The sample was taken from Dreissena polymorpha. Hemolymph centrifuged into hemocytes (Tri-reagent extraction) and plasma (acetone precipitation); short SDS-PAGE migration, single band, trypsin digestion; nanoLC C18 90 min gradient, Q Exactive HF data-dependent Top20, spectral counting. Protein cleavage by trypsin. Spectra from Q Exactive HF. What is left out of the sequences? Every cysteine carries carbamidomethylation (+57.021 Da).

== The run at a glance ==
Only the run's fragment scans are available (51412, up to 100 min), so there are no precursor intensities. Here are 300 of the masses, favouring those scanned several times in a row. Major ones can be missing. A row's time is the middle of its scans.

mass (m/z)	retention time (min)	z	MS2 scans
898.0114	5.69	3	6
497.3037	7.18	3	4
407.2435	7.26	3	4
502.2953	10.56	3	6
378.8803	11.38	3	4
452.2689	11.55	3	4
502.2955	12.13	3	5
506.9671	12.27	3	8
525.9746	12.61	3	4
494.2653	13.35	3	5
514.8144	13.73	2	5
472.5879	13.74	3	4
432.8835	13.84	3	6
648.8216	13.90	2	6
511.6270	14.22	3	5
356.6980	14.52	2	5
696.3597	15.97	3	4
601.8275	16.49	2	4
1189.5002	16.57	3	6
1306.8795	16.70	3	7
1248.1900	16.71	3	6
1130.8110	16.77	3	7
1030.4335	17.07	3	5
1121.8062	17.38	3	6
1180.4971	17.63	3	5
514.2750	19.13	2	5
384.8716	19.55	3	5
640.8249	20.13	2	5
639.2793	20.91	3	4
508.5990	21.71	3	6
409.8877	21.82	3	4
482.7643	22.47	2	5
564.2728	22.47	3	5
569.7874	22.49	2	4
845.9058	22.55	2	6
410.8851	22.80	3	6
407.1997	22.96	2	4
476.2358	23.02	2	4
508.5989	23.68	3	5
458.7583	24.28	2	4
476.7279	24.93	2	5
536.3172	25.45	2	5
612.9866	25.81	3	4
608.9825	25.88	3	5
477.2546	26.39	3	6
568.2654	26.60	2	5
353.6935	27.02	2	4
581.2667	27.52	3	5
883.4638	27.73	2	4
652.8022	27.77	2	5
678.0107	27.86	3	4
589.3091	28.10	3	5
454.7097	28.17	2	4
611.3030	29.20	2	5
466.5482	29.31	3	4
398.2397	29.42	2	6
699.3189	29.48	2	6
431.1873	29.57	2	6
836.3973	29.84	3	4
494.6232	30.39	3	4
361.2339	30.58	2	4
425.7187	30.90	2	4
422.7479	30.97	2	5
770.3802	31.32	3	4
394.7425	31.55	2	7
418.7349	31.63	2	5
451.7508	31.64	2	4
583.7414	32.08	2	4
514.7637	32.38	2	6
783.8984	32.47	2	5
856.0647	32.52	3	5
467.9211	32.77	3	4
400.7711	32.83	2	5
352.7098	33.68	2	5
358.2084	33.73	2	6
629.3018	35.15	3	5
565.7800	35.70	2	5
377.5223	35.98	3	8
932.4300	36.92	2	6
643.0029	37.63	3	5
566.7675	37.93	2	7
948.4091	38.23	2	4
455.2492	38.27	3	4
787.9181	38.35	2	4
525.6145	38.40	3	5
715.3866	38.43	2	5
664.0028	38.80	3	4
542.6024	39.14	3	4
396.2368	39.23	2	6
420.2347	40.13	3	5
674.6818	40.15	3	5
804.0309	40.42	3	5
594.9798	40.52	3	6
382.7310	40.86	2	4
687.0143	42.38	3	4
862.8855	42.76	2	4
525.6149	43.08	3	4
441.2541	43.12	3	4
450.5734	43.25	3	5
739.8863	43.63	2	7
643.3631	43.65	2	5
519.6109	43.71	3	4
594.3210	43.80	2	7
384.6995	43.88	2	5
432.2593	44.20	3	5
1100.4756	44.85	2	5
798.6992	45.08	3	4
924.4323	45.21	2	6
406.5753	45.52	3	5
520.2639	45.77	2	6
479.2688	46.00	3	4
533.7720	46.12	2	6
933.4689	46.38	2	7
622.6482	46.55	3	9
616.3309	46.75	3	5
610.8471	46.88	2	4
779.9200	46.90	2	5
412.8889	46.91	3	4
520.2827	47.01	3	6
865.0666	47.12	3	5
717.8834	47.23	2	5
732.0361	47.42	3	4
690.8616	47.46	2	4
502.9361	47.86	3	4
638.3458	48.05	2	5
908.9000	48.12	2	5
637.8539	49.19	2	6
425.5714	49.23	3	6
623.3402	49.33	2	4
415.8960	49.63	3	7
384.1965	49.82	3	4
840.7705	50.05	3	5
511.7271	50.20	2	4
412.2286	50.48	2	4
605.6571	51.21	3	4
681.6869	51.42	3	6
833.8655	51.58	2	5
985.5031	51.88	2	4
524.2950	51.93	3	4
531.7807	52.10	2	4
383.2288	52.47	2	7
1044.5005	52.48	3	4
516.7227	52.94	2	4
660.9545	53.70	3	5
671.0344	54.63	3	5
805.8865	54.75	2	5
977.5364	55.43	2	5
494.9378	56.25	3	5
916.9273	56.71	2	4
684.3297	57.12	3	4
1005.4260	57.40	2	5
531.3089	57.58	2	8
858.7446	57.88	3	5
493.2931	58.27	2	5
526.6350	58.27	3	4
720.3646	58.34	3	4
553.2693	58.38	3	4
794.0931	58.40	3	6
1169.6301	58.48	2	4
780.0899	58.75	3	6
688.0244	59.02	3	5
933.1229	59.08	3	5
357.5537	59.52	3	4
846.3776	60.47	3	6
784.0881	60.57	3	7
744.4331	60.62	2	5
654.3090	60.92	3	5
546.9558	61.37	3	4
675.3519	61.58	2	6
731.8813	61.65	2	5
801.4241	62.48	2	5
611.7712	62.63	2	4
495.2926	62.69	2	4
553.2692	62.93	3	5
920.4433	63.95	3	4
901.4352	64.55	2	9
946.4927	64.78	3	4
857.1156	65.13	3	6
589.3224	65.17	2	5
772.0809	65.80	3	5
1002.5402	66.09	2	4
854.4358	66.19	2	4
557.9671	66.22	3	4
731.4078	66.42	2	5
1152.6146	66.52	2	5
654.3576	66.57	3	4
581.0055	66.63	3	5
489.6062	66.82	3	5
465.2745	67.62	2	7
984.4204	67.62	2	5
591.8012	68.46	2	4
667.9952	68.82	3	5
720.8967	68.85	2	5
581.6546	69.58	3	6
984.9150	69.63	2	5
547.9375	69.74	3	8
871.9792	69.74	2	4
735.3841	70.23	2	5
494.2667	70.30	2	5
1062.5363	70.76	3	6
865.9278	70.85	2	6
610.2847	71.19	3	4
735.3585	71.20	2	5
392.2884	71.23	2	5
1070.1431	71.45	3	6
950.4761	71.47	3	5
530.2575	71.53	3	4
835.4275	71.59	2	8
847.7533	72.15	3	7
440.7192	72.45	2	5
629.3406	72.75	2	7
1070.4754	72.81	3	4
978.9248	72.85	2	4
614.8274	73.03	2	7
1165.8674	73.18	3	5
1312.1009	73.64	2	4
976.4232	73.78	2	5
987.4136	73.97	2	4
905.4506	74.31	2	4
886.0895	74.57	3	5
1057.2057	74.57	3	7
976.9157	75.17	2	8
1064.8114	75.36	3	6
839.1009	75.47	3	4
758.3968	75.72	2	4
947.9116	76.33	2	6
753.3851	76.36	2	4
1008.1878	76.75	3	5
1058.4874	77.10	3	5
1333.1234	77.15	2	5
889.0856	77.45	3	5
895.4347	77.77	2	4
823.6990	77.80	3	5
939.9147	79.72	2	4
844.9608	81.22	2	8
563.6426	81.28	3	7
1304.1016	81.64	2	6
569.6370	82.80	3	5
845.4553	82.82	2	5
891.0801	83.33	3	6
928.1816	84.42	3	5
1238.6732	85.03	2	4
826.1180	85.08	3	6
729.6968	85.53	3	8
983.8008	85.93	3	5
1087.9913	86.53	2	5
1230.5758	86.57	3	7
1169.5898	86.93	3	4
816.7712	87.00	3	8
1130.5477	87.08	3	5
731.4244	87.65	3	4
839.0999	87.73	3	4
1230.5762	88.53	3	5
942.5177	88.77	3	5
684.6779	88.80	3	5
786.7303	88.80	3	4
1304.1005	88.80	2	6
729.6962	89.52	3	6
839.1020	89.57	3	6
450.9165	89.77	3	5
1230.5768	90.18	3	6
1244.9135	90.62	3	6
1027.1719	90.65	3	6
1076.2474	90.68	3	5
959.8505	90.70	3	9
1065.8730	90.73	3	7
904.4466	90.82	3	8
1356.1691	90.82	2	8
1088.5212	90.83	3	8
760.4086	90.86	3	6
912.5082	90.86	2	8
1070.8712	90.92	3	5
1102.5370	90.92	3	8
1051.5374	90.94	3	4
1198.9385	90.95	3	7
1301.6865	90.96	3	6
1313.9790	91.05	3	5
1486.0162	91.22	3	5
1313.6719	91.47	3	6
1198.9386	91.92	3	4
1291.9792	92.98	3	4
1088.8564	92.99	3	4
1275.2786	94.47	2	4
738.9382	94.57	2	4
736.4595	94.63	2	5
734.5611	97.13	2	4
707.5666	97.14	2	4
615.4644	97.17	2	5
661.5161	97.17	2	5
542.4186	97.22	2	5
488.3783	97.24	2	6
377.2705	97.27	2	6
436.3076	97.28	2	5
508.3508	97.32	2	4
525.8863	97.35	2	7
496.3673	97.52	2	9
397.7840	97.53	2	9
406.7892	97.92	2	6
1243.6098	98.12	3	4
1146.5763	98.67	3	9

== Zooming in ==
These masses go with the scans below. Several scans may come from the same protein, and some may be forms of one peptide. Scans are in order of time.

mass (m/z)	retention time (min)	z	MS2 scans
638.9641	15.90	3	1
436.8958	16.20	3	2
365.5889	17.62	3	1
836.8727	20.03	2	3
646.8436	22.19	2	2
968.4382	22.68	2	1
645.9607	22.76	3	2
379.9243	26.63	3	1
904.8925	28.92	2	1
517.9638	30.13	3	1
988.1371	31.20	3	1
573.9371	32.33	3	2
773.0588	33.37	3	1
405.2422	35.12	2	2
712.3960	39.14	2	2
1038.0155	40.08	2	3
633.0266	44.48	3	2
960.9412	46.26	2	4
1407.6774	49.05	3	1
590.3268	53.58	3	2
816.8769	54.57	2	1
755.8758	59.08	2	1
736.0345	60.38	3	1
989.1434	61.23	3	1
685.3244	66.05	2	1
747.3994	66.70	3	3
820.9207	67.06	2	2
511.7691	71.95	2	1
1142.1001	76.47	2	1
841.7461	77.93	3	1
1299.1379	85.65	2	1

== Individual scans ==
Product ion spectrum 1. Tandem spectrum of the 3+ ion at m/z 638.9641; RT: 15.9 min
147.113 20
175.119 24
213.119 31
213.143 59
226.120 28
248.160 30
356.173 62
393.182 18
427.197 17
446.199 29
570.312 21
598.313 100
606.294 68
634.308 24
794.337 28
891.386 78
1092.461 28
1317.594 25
ID: GGKFAHPQGGSPCAGEETK (fairly high)
Peak labels:
147.11	y1
226.12	b3-NH3
248.16	y2
356.17	internal FAH
427.20	internal PQGGS
446.20	y8^2
570.31	a6
598.31	b6
634.31	y6
794.34	y7
891.39	y8
1092.46	y11
1317.59	y13

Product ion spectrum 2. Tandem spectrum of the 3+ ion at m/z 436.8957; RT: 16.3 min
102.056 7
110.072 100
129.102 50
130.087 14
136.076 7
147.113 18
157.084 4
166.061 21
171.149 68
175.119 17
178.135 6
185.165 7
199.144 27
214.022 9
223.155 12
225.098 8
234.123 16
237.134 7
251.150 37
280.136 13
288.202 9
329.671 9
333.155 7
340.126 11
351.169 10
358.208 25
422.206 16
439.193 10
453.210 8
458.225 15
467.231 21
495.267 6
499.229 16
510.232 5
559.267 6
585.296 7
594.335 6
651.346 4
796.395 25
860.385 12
ID: VVLHSDVHAGM[+15.9949]K (high)
Peak labels:
110.07	immonium H
129.10	y1-H2O
130.09	y1-NH3
147.11	y1
171.15	a2
199.14	b2
223.16	internal LH-CO
225.10	internal HS
237.13	internal VH
251.15	internal LH
280.14	y5^2
329.67	y6^2
333.16	y9^3
340.13	internal HSD
351.17	y3
358.21	y4-CH4SO
422.21	y4
439.19	internal HSDV
453.21	internal LHSD
467.23	y9-CH4SO^2
495.27	y5-CH4SO
499.23	y9^2
559.27	y5
594.34	y6-CH4SO
651.35	b6
796.40	y8-CH4SO
860.39	y8

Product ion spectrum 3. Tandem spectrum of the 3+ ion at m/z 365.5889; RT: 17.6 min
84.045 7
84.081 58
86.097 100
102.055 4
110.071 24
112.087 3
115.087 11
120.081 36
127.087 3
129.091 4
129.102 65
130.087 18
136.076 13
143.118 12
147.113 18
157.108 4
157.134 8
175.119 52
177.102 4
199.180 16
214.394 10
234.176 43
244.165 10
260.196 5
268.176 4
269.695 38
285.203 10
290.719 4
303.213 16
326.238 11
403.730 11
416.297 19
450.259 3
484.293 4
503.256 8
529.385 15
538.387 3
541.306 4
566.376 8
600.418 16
ID: RKPLALIKR (high)
Peak labels:
84.08	immonium K-NH3
86.10	immonium L/I
112.09	immonium R-NH3
157.11	y1-H2O
175.12	y1
268.18	b2-NH3
285.20	b2
303.21	y2
416.30	y3
529.39	y4
566.38	b5
600.42	y5

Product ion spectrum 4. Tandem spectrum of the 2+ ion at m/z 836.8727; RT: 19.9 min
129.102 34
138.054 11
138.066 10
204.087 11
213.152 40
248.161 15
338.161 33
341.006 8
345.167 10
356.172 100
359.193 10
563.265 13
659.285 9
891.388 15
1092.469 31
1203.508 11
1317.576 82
Against scan 1, the neutral mass is about 242.14 Da lighter. The peaks in common include scan 1's y2, y8, y11 and y13. Moved by the same mass: that scan's b6 to 356.17 (b3 here).
ID: FAHPQGGSPCAGEETK (fairly high)
Peak labels:
129.10	y1-H2O
248.16	y2
338.16	b3-H2O
356.17	b3
359.19	y3-H2O
563.27	y5
659.29	y13^2
891.39	y8
1092.47	y11
1203.51	y12-NH3
1317.58	y13

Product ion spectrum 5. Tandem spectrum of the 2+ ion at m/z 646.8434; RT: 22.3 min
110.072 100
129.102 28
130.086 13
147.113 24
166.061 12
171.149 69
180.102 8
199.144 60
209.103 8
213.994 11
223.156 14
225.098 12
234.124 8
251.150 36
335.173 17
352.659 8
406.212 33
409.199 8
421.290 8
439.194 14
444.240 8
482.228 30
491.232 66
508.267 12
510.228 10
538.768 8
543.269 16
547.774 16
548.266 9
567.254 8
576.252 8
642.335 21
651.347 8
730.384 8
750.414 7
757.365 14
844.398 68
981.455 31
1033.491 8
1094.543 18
Against scan 2, the neutral mass is about 15.99 Da lighter. The peaks in common include that scan's b2, b6 and y1. Moved by the same mass, divided by the ion's charge: that scan's y3 to 335.17, y4 to 406.21, y5 to 543.27, y8 to 844.40, y9^2 to 491.23.
ID: VVLHSDVHAGMK (high)
Peak labels:
110.07	immonium H
129.10	y1-H2O
130.09	y1-NH3
147.11	y1
171.15	a2
199.14	b2
209.10	internal HA
223.16	internal LH-CO
225.10	internal HS
251.15	internal LH
335.17	y3
406.21	y4
439.19	internal HSDV
444.24	b8^2
482.23	y9-H2O^2
491.23	y9^2
508.27	b10^2
538.77	y10-H2O^2
543.27	y5
547.77	y10^2
642.34	y6
651.35	b6
750.41	b7
757.37	y7
844.40	y8
981.46	y9
1094.54	y10

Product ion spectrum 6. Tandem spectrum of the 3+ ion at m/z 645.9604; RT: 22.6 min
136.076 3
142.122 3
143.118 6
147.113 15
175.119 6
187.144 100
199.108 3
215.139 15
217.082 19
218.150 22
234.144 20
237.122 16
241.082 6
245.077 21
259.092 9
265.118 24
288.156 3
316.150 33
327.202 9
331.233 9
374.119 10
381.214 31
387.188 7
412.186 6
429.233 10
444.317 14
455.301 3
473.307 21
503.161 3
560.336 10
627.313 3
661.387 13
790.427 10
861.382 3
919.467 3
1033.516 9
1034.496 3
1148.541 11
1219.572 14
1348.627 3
ID: TLDEEEADNEETSPTKK (high)
Peak labels:
147.11	y1
187.14	a2
199.11	internal PT
215.14	b2
217.08	internal DE-CO
241.08	internal EE-H2O
245.08	internal DE
259.09	internal EE
327.20	internal PTK
374.12	internal DEE
387.19	internal TSPT
455.30	y4-H2O
473.31	y4
503.16	internal DEEE
560.34	y5
661.39	y6
790.43	y7
919.47	y8
1033.52	y9
1148.54	y10
1219.57	y11
1348.63	y12

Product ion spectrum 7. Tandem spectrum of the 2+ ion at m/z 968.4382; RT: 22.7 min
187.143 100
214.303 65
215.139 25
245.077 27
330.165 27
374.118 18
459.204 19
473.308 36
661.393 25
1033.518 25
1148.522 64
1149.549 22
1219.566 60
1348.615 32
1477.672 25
Same neutral mass as scan 6, at another charge and at about the same time. The peaks in common include scan 6's b2, y4, y6, y9, y10, y11 and y12.
ID: TLDEEEADNEETSPTKK (high)
Peak labels:
187.14	a2
215.14	b2
245.08	internal DE
330.17	b3
374.12	internal DEE
459.20	b4
473.31	y4
661.39	y6
1033.52	y9
1148.52	y10
1219.57	y11
1348.62	y12
1477.67	y13

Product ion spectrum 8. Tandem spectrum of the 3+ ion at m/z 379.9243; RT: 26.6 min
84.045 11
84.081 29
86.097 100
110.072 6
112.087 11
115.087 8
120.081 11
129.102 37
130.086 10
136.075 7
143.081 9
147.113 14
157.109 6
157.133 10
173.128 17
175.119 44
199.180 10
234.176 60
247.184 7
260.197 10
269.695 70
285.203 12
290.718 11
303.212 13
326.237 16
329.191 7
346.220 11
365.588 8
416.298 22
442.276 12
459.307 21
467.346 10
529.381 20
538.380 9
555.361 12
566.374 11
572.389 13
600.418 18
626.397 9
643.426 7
Relative to scan 3, this peptide measures about 43.01 Da heavier. Recurring here: scan 3's b2, b5 and y1. Shifted by that mass: scan 3's y2 to 346.22, y3 to 459.31, y4 to 572.39, y5 to 643.43.
ID: RKPLALIK[+43.0058]R (fairly high)
Peak labels:
84.08	immonium K-NH3
86.10	immonium L/I
112.09	immonium R-NH3
157.11	y1-H2O
175.12	y1
285.20	b2
329.19	y2-NH3
346.22	y2
442.28	y3-NH3
459.31	y3
538.38	a5
555.36	y4-NH3
566.37	b5
572.39	y4
626.40	y5-NH3
643.43	y5

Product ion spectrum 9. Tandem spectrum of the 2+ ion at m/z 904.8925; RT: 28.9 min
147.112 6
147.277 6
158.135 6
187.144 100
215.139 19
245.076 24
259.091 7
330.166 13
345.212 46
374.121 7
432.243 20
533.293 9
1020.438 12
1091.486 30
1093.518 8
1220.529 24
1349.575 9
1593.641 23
ID: TLDEEEADNEETSPTK at M+1 (high)
Peak labels:
147.11	y1
187.14	a2
215.14	b2
245.08	internal DE
259.09	internal EE
330.17	b3
345.21	y3
374.12	internal DEE
432.24	y4
533.29	y5
1020.44	y9
1091.49	y10
1220.53	y11
1349.58	y12
1593.64	y14

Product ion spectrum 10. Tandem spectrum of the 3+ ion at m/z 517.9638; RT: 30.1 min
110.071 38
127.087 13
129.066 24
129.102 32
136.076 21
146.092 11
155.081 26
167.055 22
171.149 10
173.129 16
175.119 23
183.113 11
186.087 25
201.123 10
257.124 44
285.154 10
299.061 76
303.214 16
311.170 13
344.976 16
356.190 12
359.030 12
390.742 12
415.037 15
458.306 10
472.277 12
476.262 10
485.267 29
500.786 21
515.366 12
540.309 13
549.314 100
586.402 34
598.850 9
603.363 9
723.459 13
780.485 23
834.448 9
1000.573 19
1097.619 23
ID: AGQVVPGYGHAVLRK (high)
Peak labels:
110.07	immonium H
127.09	internal PG-CO
129.07	b2
129.10	y1-H2O
136.08	immonium Y
155.08	internal PG
186.09	internal GQ
257.12	b3
285.15	internal GQV
303.21	y2
356.19	b4
390.74	y7^2
472.28	y8^2
500.79	y9^2
515.37	y4
549.31	y10^2
586.40	y5
598.85	y11^2
723.46	y6
780.49	y7
1000.57	y9
1097.62	y10

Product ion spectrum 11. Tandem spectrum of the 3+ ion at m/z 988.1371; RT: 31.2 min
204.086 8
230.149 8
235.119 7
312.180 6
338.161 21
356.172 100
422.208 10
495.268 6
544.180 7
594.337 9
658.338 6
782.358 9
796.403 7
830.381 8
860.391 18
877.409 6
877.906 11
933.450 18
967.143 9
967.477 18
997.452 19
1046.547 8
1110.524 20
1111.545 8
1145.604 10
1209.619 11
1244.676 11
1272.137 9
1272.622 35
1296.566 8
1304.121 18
ID: FAHPQGGSPCAGEETKVVLHSDVHAGM[+15.9949]K (fairly high)
Peak labels:
230.15	y2-CH4SO
235.12	internal HP
338.16	b3-H2O
356.17	b3
422.21	y4
495.27	y5-CH4SO
594.34	y6-CH4SO
658.34	y6
782.36	b8
860.39	y8
877.41	b17^2
877.91	b17^2 iso1
933.45	y9-CH4SO
997.45	y9
1046.55	y10-CH4SO
1110.52	y10
1145.60	y11-CH4SO
1209.62	y11
1244.68	y12-CH4SO
1296.57	b13
1304.12	y25^2

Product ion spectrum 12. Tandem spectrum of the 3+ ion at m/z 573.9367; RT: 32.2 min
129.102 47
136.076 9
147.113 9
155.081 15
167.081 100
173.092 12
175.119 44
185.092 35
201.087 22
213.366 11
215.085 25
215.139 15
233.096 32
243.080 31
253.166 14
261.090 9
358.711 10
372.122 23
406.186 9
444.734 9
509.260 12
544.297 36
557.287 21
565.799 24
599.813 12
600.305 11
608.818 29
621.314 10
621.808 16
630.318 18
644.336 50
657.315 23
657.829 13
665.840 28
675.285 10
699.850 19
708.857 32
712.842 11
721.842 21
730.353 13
ID: none found

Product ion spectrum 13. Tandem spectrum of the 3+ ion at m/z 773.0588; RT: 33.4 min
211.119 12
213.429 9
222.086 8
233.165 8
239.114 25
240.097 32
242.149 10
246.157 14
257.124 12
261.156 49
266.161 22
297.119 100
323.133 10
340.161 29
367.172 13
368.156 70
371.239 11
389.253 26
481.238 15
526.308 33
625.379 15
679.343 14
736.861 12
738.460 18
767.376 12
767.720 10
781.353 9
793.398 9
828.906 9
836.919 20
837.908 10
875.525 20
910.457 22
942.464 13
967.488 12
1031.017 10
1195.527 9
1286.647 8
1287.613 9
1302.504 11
ID: QQGALFSLDACNHHLVHKGGK (high)
Peak labels:
239.11	b2-H2O
240.10	b2-NH3
242.15	internal GAL
257.12	b2
261.16	y3
266.16	internal HK
297.12	b3-NH3
367.17	b4-H2O
368.16	b4-NH3
371.24	y4-H2O
389.25	y4
481.24	b5-NH3
526.31	y5
625.38	y6
679.34	y12^2
736.86	y13^2
738.46	y7
767.38	parent-NH3^3
781.35	b14-H2O^2
793.40	y14^2
836.92	y15^2
837.91	b15-H2O^2
875.53	y8
910.46	y16^2
942.46	b9-H2O
1031.02	y19^2
1286.65	y11

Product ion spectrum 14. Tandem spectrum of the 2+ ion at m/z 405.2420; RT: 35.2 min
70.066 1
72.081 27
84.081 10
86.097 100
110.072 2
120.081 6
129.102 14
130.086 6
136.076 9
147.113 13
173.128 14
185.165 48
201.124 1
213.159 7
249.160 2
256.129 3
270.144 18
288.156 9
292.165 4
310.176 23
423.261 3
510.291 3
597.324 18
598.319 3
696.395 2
ID: LVSSLYK (high)
Peak labels:
72.08	immonium V
84.08	immonium K-NH3
86.10	immonium L/I
129.10	y1-H2O
130.09	y1-NH3
136.08	immonium Y
147.11	y1
173.13	internal SL-CO
185.17	a2
201.12	internal SL
213.16	b2
270.14	internal SSL-H2O
288.16	internal SSL
292.17	y2-H2O
310.18	y2
423.26	y3
510.29	y4
597.32	y5
696.40	y6

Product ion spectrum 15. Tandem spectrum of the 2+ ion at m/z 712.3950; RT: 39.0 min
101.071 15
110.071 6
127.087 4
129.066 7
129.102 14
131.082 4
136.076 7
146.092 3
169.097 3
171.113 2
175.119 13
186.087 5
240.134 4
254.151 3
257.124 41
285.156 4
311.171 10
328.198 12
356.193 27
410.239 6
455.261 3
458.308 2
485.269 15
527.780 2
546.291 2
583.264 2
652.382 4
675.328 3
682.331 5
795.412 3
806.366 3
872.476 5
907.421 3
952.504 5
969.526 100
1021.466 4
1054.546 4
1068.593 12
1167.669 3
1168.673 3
Against scan 10, the neutral mass is about 128.09 Da lighter. Recurring here: that scan's b2, b3 and b4. Moved by the same mass: that scan's y2 to 175.12 (y1 here), y5 to 458.31 (y4 here), y7 to 652.38 (y6 here), y9 to 872.48 (y8 here), y10 to 969.53 (y9 here).
ID: AGQVVPGYGHAVLR (high)
Peak labels:
101.07	a2
110.07	immonium H
129.07	b2
136.08	immonium Y
171.11	internal AV
175.12	y1
186.09	internal GQ
254.15	internal VPG
257.12	b3
285.16	internal GQV
328.20	a4
356.19	b4
455.26	b5
458.31	y4
485.27	y9^2
583.26	internal PGYGHA
652.38	y6
872.48	y8
952.50	y9-NH3
969.53	y9
1068.59	y10
1167.67	y11
1168.67	y11 iso1

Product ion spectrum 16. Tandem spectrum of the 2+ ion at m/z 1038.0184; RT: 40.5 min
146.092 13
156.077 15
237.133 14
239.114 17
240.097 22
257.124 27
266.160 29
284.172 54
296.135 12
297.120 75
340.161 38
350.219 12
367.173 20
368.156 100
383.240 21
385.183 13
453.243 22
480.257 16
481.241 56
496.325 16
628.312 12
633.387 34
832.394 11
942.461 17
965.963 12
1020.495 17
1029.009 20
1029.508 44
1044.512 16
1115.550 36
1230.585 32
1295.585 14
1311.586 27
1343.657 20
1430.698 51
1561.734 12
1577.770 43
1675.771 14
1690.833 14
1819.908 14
Relative to scan 13, the neutral mass is about 242.13 Da lighter. Shared peaks include scan 13's b2. Shifted by that mass: scan 13's y5 to 284.17 (y2 here), y6 to 383.24 (y3 here), y7 to 496.33 (y4 here), y8 to 633.39 (y5 here), y11 to 1044.51 (y8 here).
ID: QQGALFSLDACNHHLVHK (high)
Peak labels:
237.13	internal VH
239.11	b2-H2O
240.10	b2-NH3
257.12	b2
266.16	y2-H2O
284.17	y2
296.14	b3-H2O
297.12	b3-NH3
350.22	internal HLV
367.17	b4-H2O
368.16	b4-NH3
383.24	y3
385.18	b4
480.26	b5-H2O
481.24	b5-NH3
496.33	y4
628.31	b6-NH3
633.39	y5
942.46	b9-H2O
1029.01	parent-H2O^2
1029.51	parent-NH3^2
1044.51	y8
1115.55	y9
1230.59	y10
1343.66	y11
1430.70	y12
1577.77	y13
1675.77	b15-NH3
1690.83	y14

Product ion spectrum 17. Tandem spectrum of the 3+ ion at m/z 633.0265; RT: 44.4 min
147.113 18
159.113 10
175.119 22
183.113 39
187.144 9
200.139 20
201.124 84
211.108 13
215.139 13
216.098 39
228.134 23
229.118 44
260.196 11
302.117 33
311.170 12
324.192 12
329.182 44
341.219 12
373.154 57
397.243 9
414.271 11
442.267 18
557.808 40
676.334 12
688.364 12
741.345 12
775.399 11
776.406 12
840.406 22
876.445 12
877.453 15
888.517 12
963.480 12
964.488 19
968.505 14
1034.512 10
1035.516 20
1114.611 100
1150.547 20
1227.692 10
ID: EVLTNLIPEKQEEVKK (fairly high)
Peak labels:
147.11	y1
201.12	a2
211.11	b2-H2O
229.12	b2
311.17	internal LTN-H2O
324.19	b3-H2O
329.18	internal LTN
341.22	internal NLI
442.27	internal LTNL
557.81	y9^2
741.35	internal PEKQEE
888.52	y7
1114.61	y9
1227.69	y10

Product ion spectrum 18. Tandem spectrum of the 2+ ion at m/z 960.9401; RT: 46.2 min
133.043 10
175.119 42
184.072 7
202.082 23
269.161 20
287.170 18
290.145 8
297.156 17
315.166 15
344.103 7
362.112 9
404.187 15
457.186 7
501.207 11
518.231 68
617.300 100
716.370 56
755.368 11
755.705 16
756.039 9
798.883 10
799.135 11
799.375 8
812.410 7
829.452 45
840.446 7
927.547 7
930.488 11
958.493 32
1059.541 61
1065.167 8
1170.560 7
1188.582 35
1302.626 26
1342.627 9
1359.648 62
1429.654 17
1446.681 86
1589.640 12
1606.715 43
ID: GGSLCSGNETELVVNNDR (high)
Peak labels:
133.04	immonium C(cam)
175.12	y1
184.07	b3-H2O
202.08	b3
287.17	a4
290.15	y2
297.16	b4-H2O
315.17	b4
404.19	y3
457.19	b5-H2O
501.21	y4-NH3
518.23	y4
617.30	y5
716.37	y6
829.45	y7
958.49	y8
1059.54	y9
1188.58	y10
1302.63	y11
1342.63	y12-NH3
1359.65	y12
1429.65	y13-NH3
1446.68	y13
1606.72	y14

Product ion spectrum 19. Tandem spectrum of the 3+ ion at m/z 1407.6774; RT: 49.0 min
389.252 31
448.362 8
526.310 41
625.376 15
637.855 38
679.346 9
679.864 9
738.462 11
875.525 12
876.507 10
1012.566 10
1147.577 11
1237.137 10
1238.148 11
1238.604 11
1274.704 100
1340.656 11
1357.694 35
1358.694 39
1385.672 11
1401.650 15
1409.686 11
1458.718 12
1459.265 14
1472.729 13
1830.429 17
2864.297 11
ID: GGSLCSGNETELVVNN[+0.9840]DRQQGALFSLDACNHHLVHKGGK at M+1 (low); or GGSLCSGNETELVVN[+0.9840]NDRQQGALFSLDACNHHLVHKGGK at M+1 (very low); or GGSLCSGNETELVVNNDRQQGALFSLDACNHHLVHKGGK at M+2 (very low)
Peak labels for the leading candidate:
389.25	y4
526.31	y5
625.38	y6
679.35	y12^2
738.46	y7
875.53	y8
1237.14	y22^2
1340.66	y12-NH3
1357.69	y12
1358.69	y12 iso1
1401.65	parent-NH3^3
1458.72	y26^2
1472.73	y13

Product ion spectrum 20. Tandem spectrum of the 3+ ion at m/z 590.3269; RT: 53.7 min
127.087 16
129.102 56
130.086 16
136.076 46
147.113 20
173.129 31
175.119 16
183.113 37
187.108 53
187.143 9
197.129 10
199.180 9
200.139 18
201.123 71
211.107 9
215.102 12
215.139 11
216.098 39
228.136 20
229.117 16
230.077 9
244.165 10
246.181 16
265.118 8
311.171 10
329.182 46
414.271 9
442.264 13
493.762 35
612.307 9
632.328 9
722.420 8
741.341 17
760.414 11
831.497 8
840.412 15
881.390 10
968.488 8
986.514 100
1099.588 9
Relative to scan 17, this peptide measures about 128.10 Da lighter. Recurring here: that scan's b2 and y1. Shifted by that mass, divided by the ion's charge: that scan's y7 to 760.41 (y6 here), y9 to 986.51 (y8 here), y9^2 to 493.76 (y8^2 here), y10 to 1099.59 (y9 here).
ID: EVLTNLIPEKQEEVK (high)
Peak labels:
129.10	y1-H2O
130.09	y1-NH3
147.11	y1
201.12	a2
211.11	b2-H2O
229.12	b2
246.18	y2
311.17	internal LTN-H2O
329.18	internal LTN
442.26	internal LTNL
493.76	y8^2
632.33	y5
741.34	internal PEKQEE
760.41	y6
968.49	y8-H2O
986.51	y8
1099.59	y9

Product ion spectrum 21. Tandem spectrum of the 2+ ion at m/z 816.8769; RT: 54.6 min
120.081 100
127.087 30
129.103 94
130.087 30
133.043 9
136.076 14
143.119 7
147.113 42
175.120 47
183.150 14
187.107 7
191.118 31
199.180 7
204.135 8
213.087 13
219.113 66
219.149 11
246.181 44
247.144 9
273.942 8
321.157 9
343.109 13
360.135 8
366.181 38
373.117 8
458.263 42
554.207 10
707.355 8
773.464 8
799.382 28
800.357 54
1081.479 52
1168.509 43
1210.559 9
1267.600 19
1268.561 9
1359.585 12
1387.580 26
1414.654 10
ID: FAFVSPCNANQEVK with a sodium ion in place of a proton (+21.982 Da); the site is not settled (low)
Peak labels:
120.08	immonium F
129.10	y1-H2O
130.09	y1-NH3
133.04	immonium C(cam)
147.11	y1
187.11	internal VS
191.12	a2
219.11	b2
219.15	internal FV-CO
246.18	y2
247.14	internal FV
366.18	b3
1081.48	y9
1168.51	y10
1359.59	a12
1387.58	b12
1414.65	y12

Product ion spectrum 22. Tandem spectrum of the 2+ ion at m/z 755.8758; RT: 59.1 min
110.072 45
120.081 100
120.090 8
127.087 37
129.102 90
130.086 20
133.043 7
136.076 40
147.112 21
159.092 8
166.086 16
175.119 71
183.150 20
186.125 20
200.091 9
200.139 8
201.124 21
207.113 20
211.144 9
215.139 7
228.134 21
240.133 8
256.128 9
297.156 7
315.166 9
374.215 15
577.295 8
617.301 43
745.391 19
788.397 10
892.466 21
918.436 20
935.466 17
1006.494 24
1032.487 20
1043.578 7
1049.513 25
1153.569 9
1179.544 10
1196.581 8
ID: unidentified

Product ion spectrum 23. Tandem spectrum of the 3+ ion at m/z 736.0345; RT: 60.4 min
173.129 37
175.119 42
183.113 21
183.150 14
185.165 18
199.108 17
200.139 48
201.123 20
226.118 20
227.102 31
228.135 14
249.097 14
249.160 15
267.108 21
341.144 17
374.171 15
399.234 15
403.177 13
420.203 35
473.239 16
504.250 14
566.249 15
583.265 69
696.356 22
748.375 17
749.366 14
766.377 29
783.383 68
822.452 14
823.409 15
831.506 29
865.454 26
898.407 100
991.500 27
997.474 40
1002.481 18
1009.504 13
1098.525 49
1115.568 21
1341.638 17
ID: AEHGK[+43.0058]TVVGSVTVDSIYGGMR (fairly high)
Peak labels:
173.13	internal TV-CO
175.12	y1
183.11	internal TV-H2O
201.12	internal TV
249.10	internal EH-H2O
267.11	internal EH
403.18	y4-NH3
420.20	y4
583.27	y5
696.36	y6
748.38	b7-H2O
749.37	b7-NH3
766.38	b7
783.38	y7
865.45	b8
898.41	y8
991.50	b10-H2O
997.47	y9
1009.50	b10
1098.53	y10
1341.64	y13

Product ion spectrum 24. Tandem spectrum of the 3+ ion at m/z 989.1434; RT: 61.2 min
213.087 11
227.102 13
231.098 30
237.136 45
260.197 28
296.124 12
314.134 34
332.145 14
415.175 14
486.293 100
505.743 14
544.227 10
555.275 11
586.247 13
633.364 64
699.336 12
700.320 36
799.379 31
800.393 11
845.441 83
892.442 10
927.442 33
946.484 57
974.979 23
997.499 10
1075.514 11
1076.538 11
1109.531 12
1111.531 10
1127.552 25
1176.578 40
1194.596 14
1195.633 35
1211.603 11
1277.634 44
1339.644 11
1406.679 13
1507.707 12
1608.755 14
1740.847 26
ID: PSEKEEVQTVTETTETTETPDFPEIK (high)
Peak labels:
213.09	internal PD
227.10	internal PE
231.10	internal TE
260.20	y2
296.12	b3-H2O
314.13	b3
332.15	internal TET
486.29	y4
505.74	b9-H2O^2
555.28	b10-H2O^2
586.25	internal PDFPE
633.36	y5
699.34	internal PDFPEI
700.32	b6
799.38	b7
845.44	y7
927.44	b8
946.48	y8
1075.51	y9
1109.53	b20^2
1127.55	b10
1176.58	y10
1211.60	b11-NH3
1277.63	y11
1339.64	b12-H2O
1406.68	y12
1507.71	y13
1608.76	y14

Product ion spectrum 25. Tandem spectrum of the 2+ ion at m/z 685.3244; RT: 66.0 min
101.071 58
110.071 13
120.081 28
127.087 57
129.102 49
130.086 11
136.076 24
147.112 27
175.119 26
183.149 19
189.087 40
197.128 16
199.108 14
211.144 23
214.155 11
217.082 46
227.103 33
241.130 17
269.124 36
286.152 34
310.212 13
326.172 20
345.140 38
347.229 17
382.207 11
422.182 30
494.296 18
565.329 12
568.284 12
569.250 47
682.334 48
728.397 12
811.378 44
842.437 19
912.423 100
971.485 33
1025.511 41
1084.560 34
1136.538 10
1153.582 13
ID: SEQLTELFSCR (high)
Peak labels:
101.07	immonium Q
120.08	immonium F
175.12	y1
189.09	a2
217.08	b2
345.14	b3
422.18	y3
568.28	y9-H2O^2
569.25	y4
682.33	y5
811.38	y6
912.42	y7
1025.51	y8
1136.54	y9-NH3

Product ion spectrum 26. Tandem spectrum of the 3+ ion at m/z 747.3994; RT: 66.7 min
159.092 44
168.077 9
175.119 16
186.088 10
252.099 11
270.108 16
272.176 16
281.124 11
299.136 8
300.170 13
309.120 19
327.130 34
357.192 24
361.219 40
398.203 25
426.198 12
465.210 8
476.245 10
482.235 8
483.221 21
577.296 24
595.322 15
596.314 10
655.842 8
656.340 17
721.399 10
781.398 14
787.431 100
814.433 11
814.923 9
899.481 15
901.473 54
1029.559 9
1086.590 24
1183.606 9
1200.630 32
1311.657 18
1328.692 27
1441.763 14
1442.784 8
ID: QGTGVGLWIQNGKNPLTDSVR (high)
Peak labels:
159.09	immonium W
168.08	b2-H2O
175.12	y1
186.09	b2
270.11	b3-NH3
272.18	internal LW-CO
300.17	internal LW
327.13	b4-NH3
357.19	internal GLW
361.22	y3
426.20	b5-NH3
476.25	y4
482.24	b6-H2O
483.22	b6-NH3
577.30	y5
595.32	b7-H2O
655.84	y12-H2O^2
656.34	y12-NH3^2
721.40	y13^2
781.40	b8-H2O
787.43	y7
814.43	y14^2
899.48	y16^2
901.47	y8
1029.56	y9
1086.59	y10
1183.61	y11-NH3
1200.63	y11
1311.66	y12-NH3
1328.69	y12
1441.76	y13

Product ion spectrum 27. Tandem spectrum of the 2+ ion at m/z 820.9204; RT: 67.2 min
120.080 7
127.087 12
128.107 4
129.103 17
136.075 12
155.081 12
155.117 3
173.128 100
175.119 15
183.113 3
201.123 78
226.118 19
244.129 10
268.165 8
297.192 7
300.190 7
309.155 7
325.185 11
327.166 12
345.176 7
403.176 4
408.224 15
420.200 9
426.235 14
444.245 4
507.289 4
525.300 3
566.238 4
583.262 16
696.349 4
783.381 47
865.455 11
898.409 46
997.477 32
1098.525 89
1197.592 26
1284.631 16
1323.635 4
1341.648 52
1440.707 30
Against scan 23, the neutral mass is about 565.26 Da lighter. Recurring here: scan 23's y4, y5, y6, y7, y8, y9, y10 and y13. Moved by the same mass: that scan's b7 to 201.12 (b2 here), b8 to 300.19 (b3 here), b10 to 444.25 (b5 here).
ID: TVVGSVTVDSIYGGMR (high)
Peak labels:
136.08	immonium Y
173.13	a2
175.12	y1
183.11	b2-H2O
201.12	b2
226.12	internal VGS-H2O
244.13	internal VGS
300.19	b3
345.18	internal GSVT
403.18	y4-NH3
420.20	y4
426.24	b5-H2O
444.25	b5
525.30	b6-H2O
566.24	y5-NH3
583.26	y5
696.35	y6
783.38	y7
898.41	y8
997.48	y9
1098.53	y10
1197.59	y11
1284.63	y12
1323.64	y13-H2O
1341.65	y13
1440.71	y14

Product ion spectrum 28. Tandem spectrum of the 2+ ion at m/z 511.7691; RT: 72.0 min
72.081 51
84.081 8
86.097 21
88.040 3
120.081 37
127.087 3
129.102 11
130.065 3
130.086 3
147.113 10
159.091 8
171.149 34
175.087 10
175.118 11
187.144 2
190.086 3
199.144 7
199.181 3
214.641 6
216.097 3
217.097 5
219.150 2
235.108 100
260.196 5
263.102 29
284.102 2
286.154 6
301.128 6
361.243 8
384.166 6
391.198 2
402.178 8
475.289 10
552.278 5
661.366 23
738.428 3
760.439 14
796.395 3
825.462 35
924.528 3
ID: DFVWNTLK (high)
Peak labels:
72.08	immonium V
84.08	immonium K-NH3
86.10	immonium L/I
88.04	a1
120.08	immonium F
129.10	y1-H2O
130.09	y1-NH3
147.11	y1
159.09	immonium W
216.10	internal NT
235.11	a2
260.20	y2
263.10	b2
286.15	internal VW
301.13	internal WN
361.24	y3
384.17	internal WNT-H2O
402.18	internal WNT
475.29	y4
661.37	y5
760.44	y6

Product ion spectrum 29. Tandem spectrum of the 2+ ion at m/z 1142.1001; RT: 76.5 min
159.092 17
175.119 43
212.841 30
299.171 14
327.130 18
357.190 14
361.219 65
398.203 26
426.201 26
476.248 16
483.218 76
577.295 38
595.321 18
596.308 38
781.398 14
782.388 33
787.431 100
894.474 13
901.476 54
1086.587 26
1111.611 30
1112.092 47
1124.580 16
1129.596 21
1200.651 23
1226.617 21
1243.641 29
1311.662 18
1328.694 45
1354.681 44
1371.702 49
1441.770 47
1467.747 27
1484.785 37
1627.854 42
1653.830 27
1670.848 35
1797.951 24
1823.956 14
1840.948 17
Relative to scan 26, the neutral mass is about 43.01 Da heavier. Recurring here: that scan's y1, y3, y4, y5, y7 and y8. Moved by the same mass: that scan's y10 to 1129.60, y11 to 1243.64, y12 to 1371.70, y13 to 1484.79.
ID: QGTGVGLWIQNGK[+43.0058]NPLTDSVR (fairly high)
Peak labels:
159.09	immonium W
175.12	y1
327.13	b4-NH3
357.19	internal GLW
361.22	y3
426.20	b5-NH3
476.25	y4
483.22	b6-NH3
577.30	y5
595.32	b7-H2O
596.31	b7-NH3
781.40	b8-H2O
782.39	b8-NH3
787.43	y7
901.48	y8
1129.60	y10
1226.62	y11-NH3
1243.64	y11
1354.68	y12-NH3
1371.70	y12
1467.75	y13-NH3
1484.79	y13
1653.83	y14-NH3
1670.85	y14
1823.96	y16-NH3

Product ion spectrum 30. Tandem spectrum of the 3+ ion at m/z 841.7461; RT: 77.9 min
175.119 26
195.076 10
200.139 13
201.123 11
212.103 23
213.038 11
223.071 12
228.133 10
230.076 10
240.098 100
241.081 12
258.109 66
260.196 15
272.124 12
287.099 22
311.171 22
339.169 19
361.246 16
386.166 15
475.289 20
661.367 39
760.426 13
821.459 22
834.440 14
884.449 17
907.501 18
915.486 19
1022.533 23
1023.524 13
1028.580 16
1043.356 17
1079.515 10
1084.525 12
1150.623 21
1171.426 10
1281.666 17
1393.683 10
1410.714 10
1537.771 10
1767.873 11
Compared with scan 28, the neutral mass is about 1500.69 Da heavier. Recurring here: that scan's y2, y3, y4, y5 and y6.
ID: EQVGDNITEQQMKDFVWNTLK (high)
Peak labels:
200.14	internal QV-CO
228.13	internal QV
230.08	internal DN
240.10	b2-H2O
241.08	b2-NH3
258.11	b2
260.20	y2
272.12	internal VGD
287.10	internal GDN
339.17	b3-H2O
361.25	y3
386.17	internal EQQ
475.29	y4
661.37	y5
760.43	y6
884.45	y14^2
907.50	y7
1022.53	y8
1150.62	y9
1281.67	y10
1537.77	y12
1767.87	y14

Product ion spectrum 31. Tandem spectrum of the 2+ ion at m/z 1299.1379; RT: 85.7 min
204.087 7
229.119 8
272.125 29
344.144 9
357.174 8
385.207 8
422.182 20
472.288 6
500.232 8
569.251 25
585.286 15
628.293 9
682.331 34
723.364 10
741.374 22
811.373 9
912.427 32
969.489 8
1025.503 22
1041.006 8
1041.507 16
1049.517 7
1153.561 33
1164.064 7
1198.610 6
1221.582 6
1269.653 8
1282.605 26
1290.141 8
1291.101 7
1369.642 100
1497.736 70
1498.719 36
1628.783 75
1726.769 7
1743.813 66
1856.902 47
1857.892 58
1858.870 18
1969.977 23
Compared with scan 25, this peptide measures about 1227.63 Da heavier. Recurring here: that scan's y3, y4, y5, y6, y7 and y8.
ID: GVDLDQLLDMKSEQLTELFSCR (high)
Peak labels:
229.12	internal DL
272.13	b3
344.14	internal DLD
357.17	internal LDQ
385.21	b4
422.18	y3
500.23	b5
569.25	y4
628.29	b6
682.33	y5
723.36	b7-H2O
741.37	b7
811.37	y6
912.43	y7
969.49	b9
1025.50	y8
1041.01	y17-NH3^2
1041.51	y17-NH3^2 iso1
1049.52	y17^2
1153.56	y9
1282.61	y10
1290.14	parent-H2O^2
1369.64	y11
1497.74	y12
1628.78	y13
1726.77	y14-NH3
1743.81	y14
1856.90	y15
1857.89	y15 iso1
1969.98	y16

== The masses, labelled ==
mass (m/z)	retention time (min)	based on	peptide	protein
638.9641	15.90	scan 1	GGKFAHPQGGSPCAGEETK	Uncharacterized protein (A0A9D4KVR5)
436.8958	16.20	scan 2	VVLHSDVHAGM[+15.9949]K	Uncharacterized protein (A0A9D4KVR5)
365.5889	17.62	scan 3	RKPLALIKR	40S ribosomal protein S15 (A0A9D4QKN1)
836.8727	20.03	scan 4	FAHPQGGSPCAGEETK	Uncharacterized protein (A0A9D4KVR5)
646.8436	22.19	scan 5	VVLHSDVHAGMK	Uncharacterized protein (A0A9D4KVR5)
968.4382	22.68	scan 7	TLDEEEADNEETSPTKK	Uncharacterized protein (A0A9D4N345)
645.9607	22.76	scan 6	TLDEEEADNEETSPTKK	Uncharacterized protein (A0A9D4N345)
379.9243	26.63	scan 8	RKPLALIK[+43.0058]R	40S ribosomal protein S15 (A0A9D4QKN1)
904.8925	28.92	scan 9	TLDEEEADNEETSPTK at M+1	Uncharacterized protein (A0A9D4N345)
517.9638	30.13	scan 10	AGQVVPGYGHAVLRK	Citrate synthase (A0A9D4NHY0)
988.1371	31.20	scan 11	FAHPQGGSPCAGEETKVVLHSDVHAGM[+15.9949]K	Uncharacterized protein (A0A9D4KVR5)
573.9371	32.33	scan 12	unknown	-
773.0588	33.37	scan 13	QQGALFSLDACNHHLVHKGGK	Uncharacterized protein (A0A9D4KVR5)
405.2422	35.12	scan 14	LVSSLYK	Citrate synthase (A0A9D4NHY0)
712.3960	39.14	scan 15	AGQVVPGYGHAVLR	Citrate synthase (A0A9D4NHY0)
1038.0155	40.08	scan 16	QQGALFSLDACNHHLVHK	Uncharacterized protein (A0A9D4KVR5)
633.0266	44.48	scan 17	EVLTNLIPEKQEEVKK	Citrate synthase (A0A9D4NHY0)
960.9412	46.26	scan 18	GGSLCSGNETELVVNNDR	Uncharacterized protein (A0A9D4KVR5)
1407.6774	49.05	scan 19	GGSLCSGNETELVVNN[+0.9840]DRQQGALFSLDACNHHLVHKGGK at M+1 (uncertain)	Uncharacterized protein (A0A9D4KVR5)
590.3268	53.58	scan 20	EVLTNLIPEKQEEVK	Citrate synthase (A0A9D4NHY0)
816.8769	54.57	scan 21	FAFVSPCNANQEVK + a sodium ion in place of a proton (+21.982 Da) (site open) (only a guess)	Uncharacterized protein (A0A9D4KVR5), if the peptide is right
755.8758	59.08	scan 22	unknown	-
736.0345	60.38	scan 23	AEHGK[+43.0058]TVVGSVTVDSIYGGMR	Citrate synthase (A0A9D4NHY0)
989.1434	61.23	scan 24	PSEKEEVQTVTETTETTETPDFPEIK	Uncharacterized protein (A0A9D4N345)
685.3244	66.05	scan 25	SEQLTELFSCR	40S ribosomal protein S15 (A0A9D4QKN1)
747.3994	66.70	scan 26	QGTGVGLWIQNGKNPLTDSVR	Uncharacterized protein (A0A9D4EVD6)
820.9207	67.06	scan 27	TVVGSVTVDSIYGGMR	Citrate synthase (A0A9D4NHY0)
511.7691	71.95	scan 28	DFVWNTLK	Citrate synthase (A0A9D4NHY0)
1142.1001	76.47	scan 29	QGTGVGLWIQNGK[+43.0058]NPLTDSVR	Uncharacterized protein (A0A9D4EVD6)
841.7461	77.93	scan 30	EQVGDNITEQQMKDFVWNTLK	Citrate synthase (A0A9D4NHY0)
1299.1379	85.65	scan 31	GVDLDQLLDMKSEQLTELFSCR	40S ribosomal protein S15 (A0A9D4QKN1)

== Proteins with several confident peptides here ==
- Scans 1, 2, 4, 5, 11, 13, 16, 18 and 19: 8 peptides of Uncharacterized protein (DPMN_089093, A0A9D4KVR5). These scans cover residues 68-134 of its 150 residues. Scan 21 may belong here too.
- Scans 3, 8, 25 and 31: 3 peptides of 40S ribosomal protein S15 (DPMN_107047, A0A9D4QKN1). These scans cover residues 19-40 and 51-59 of its 145 residues.
- Scans 6, 7, 9 and 24: 3 peptides of Uncharacterized protein (DPMN_012793, A0A9D4N345). These scans cover residues 2-27 and 91-107 of its 145 residues.
- Scans 10, 14, 15, 17, 20, 23, 27, 28 and 30: 9 peptides of Citrate synthase (DPMN_018783, A0A9D4NHY0). These scans cover residues 34-49, 52-72, 318-353 and 377-383 of its 467 residues.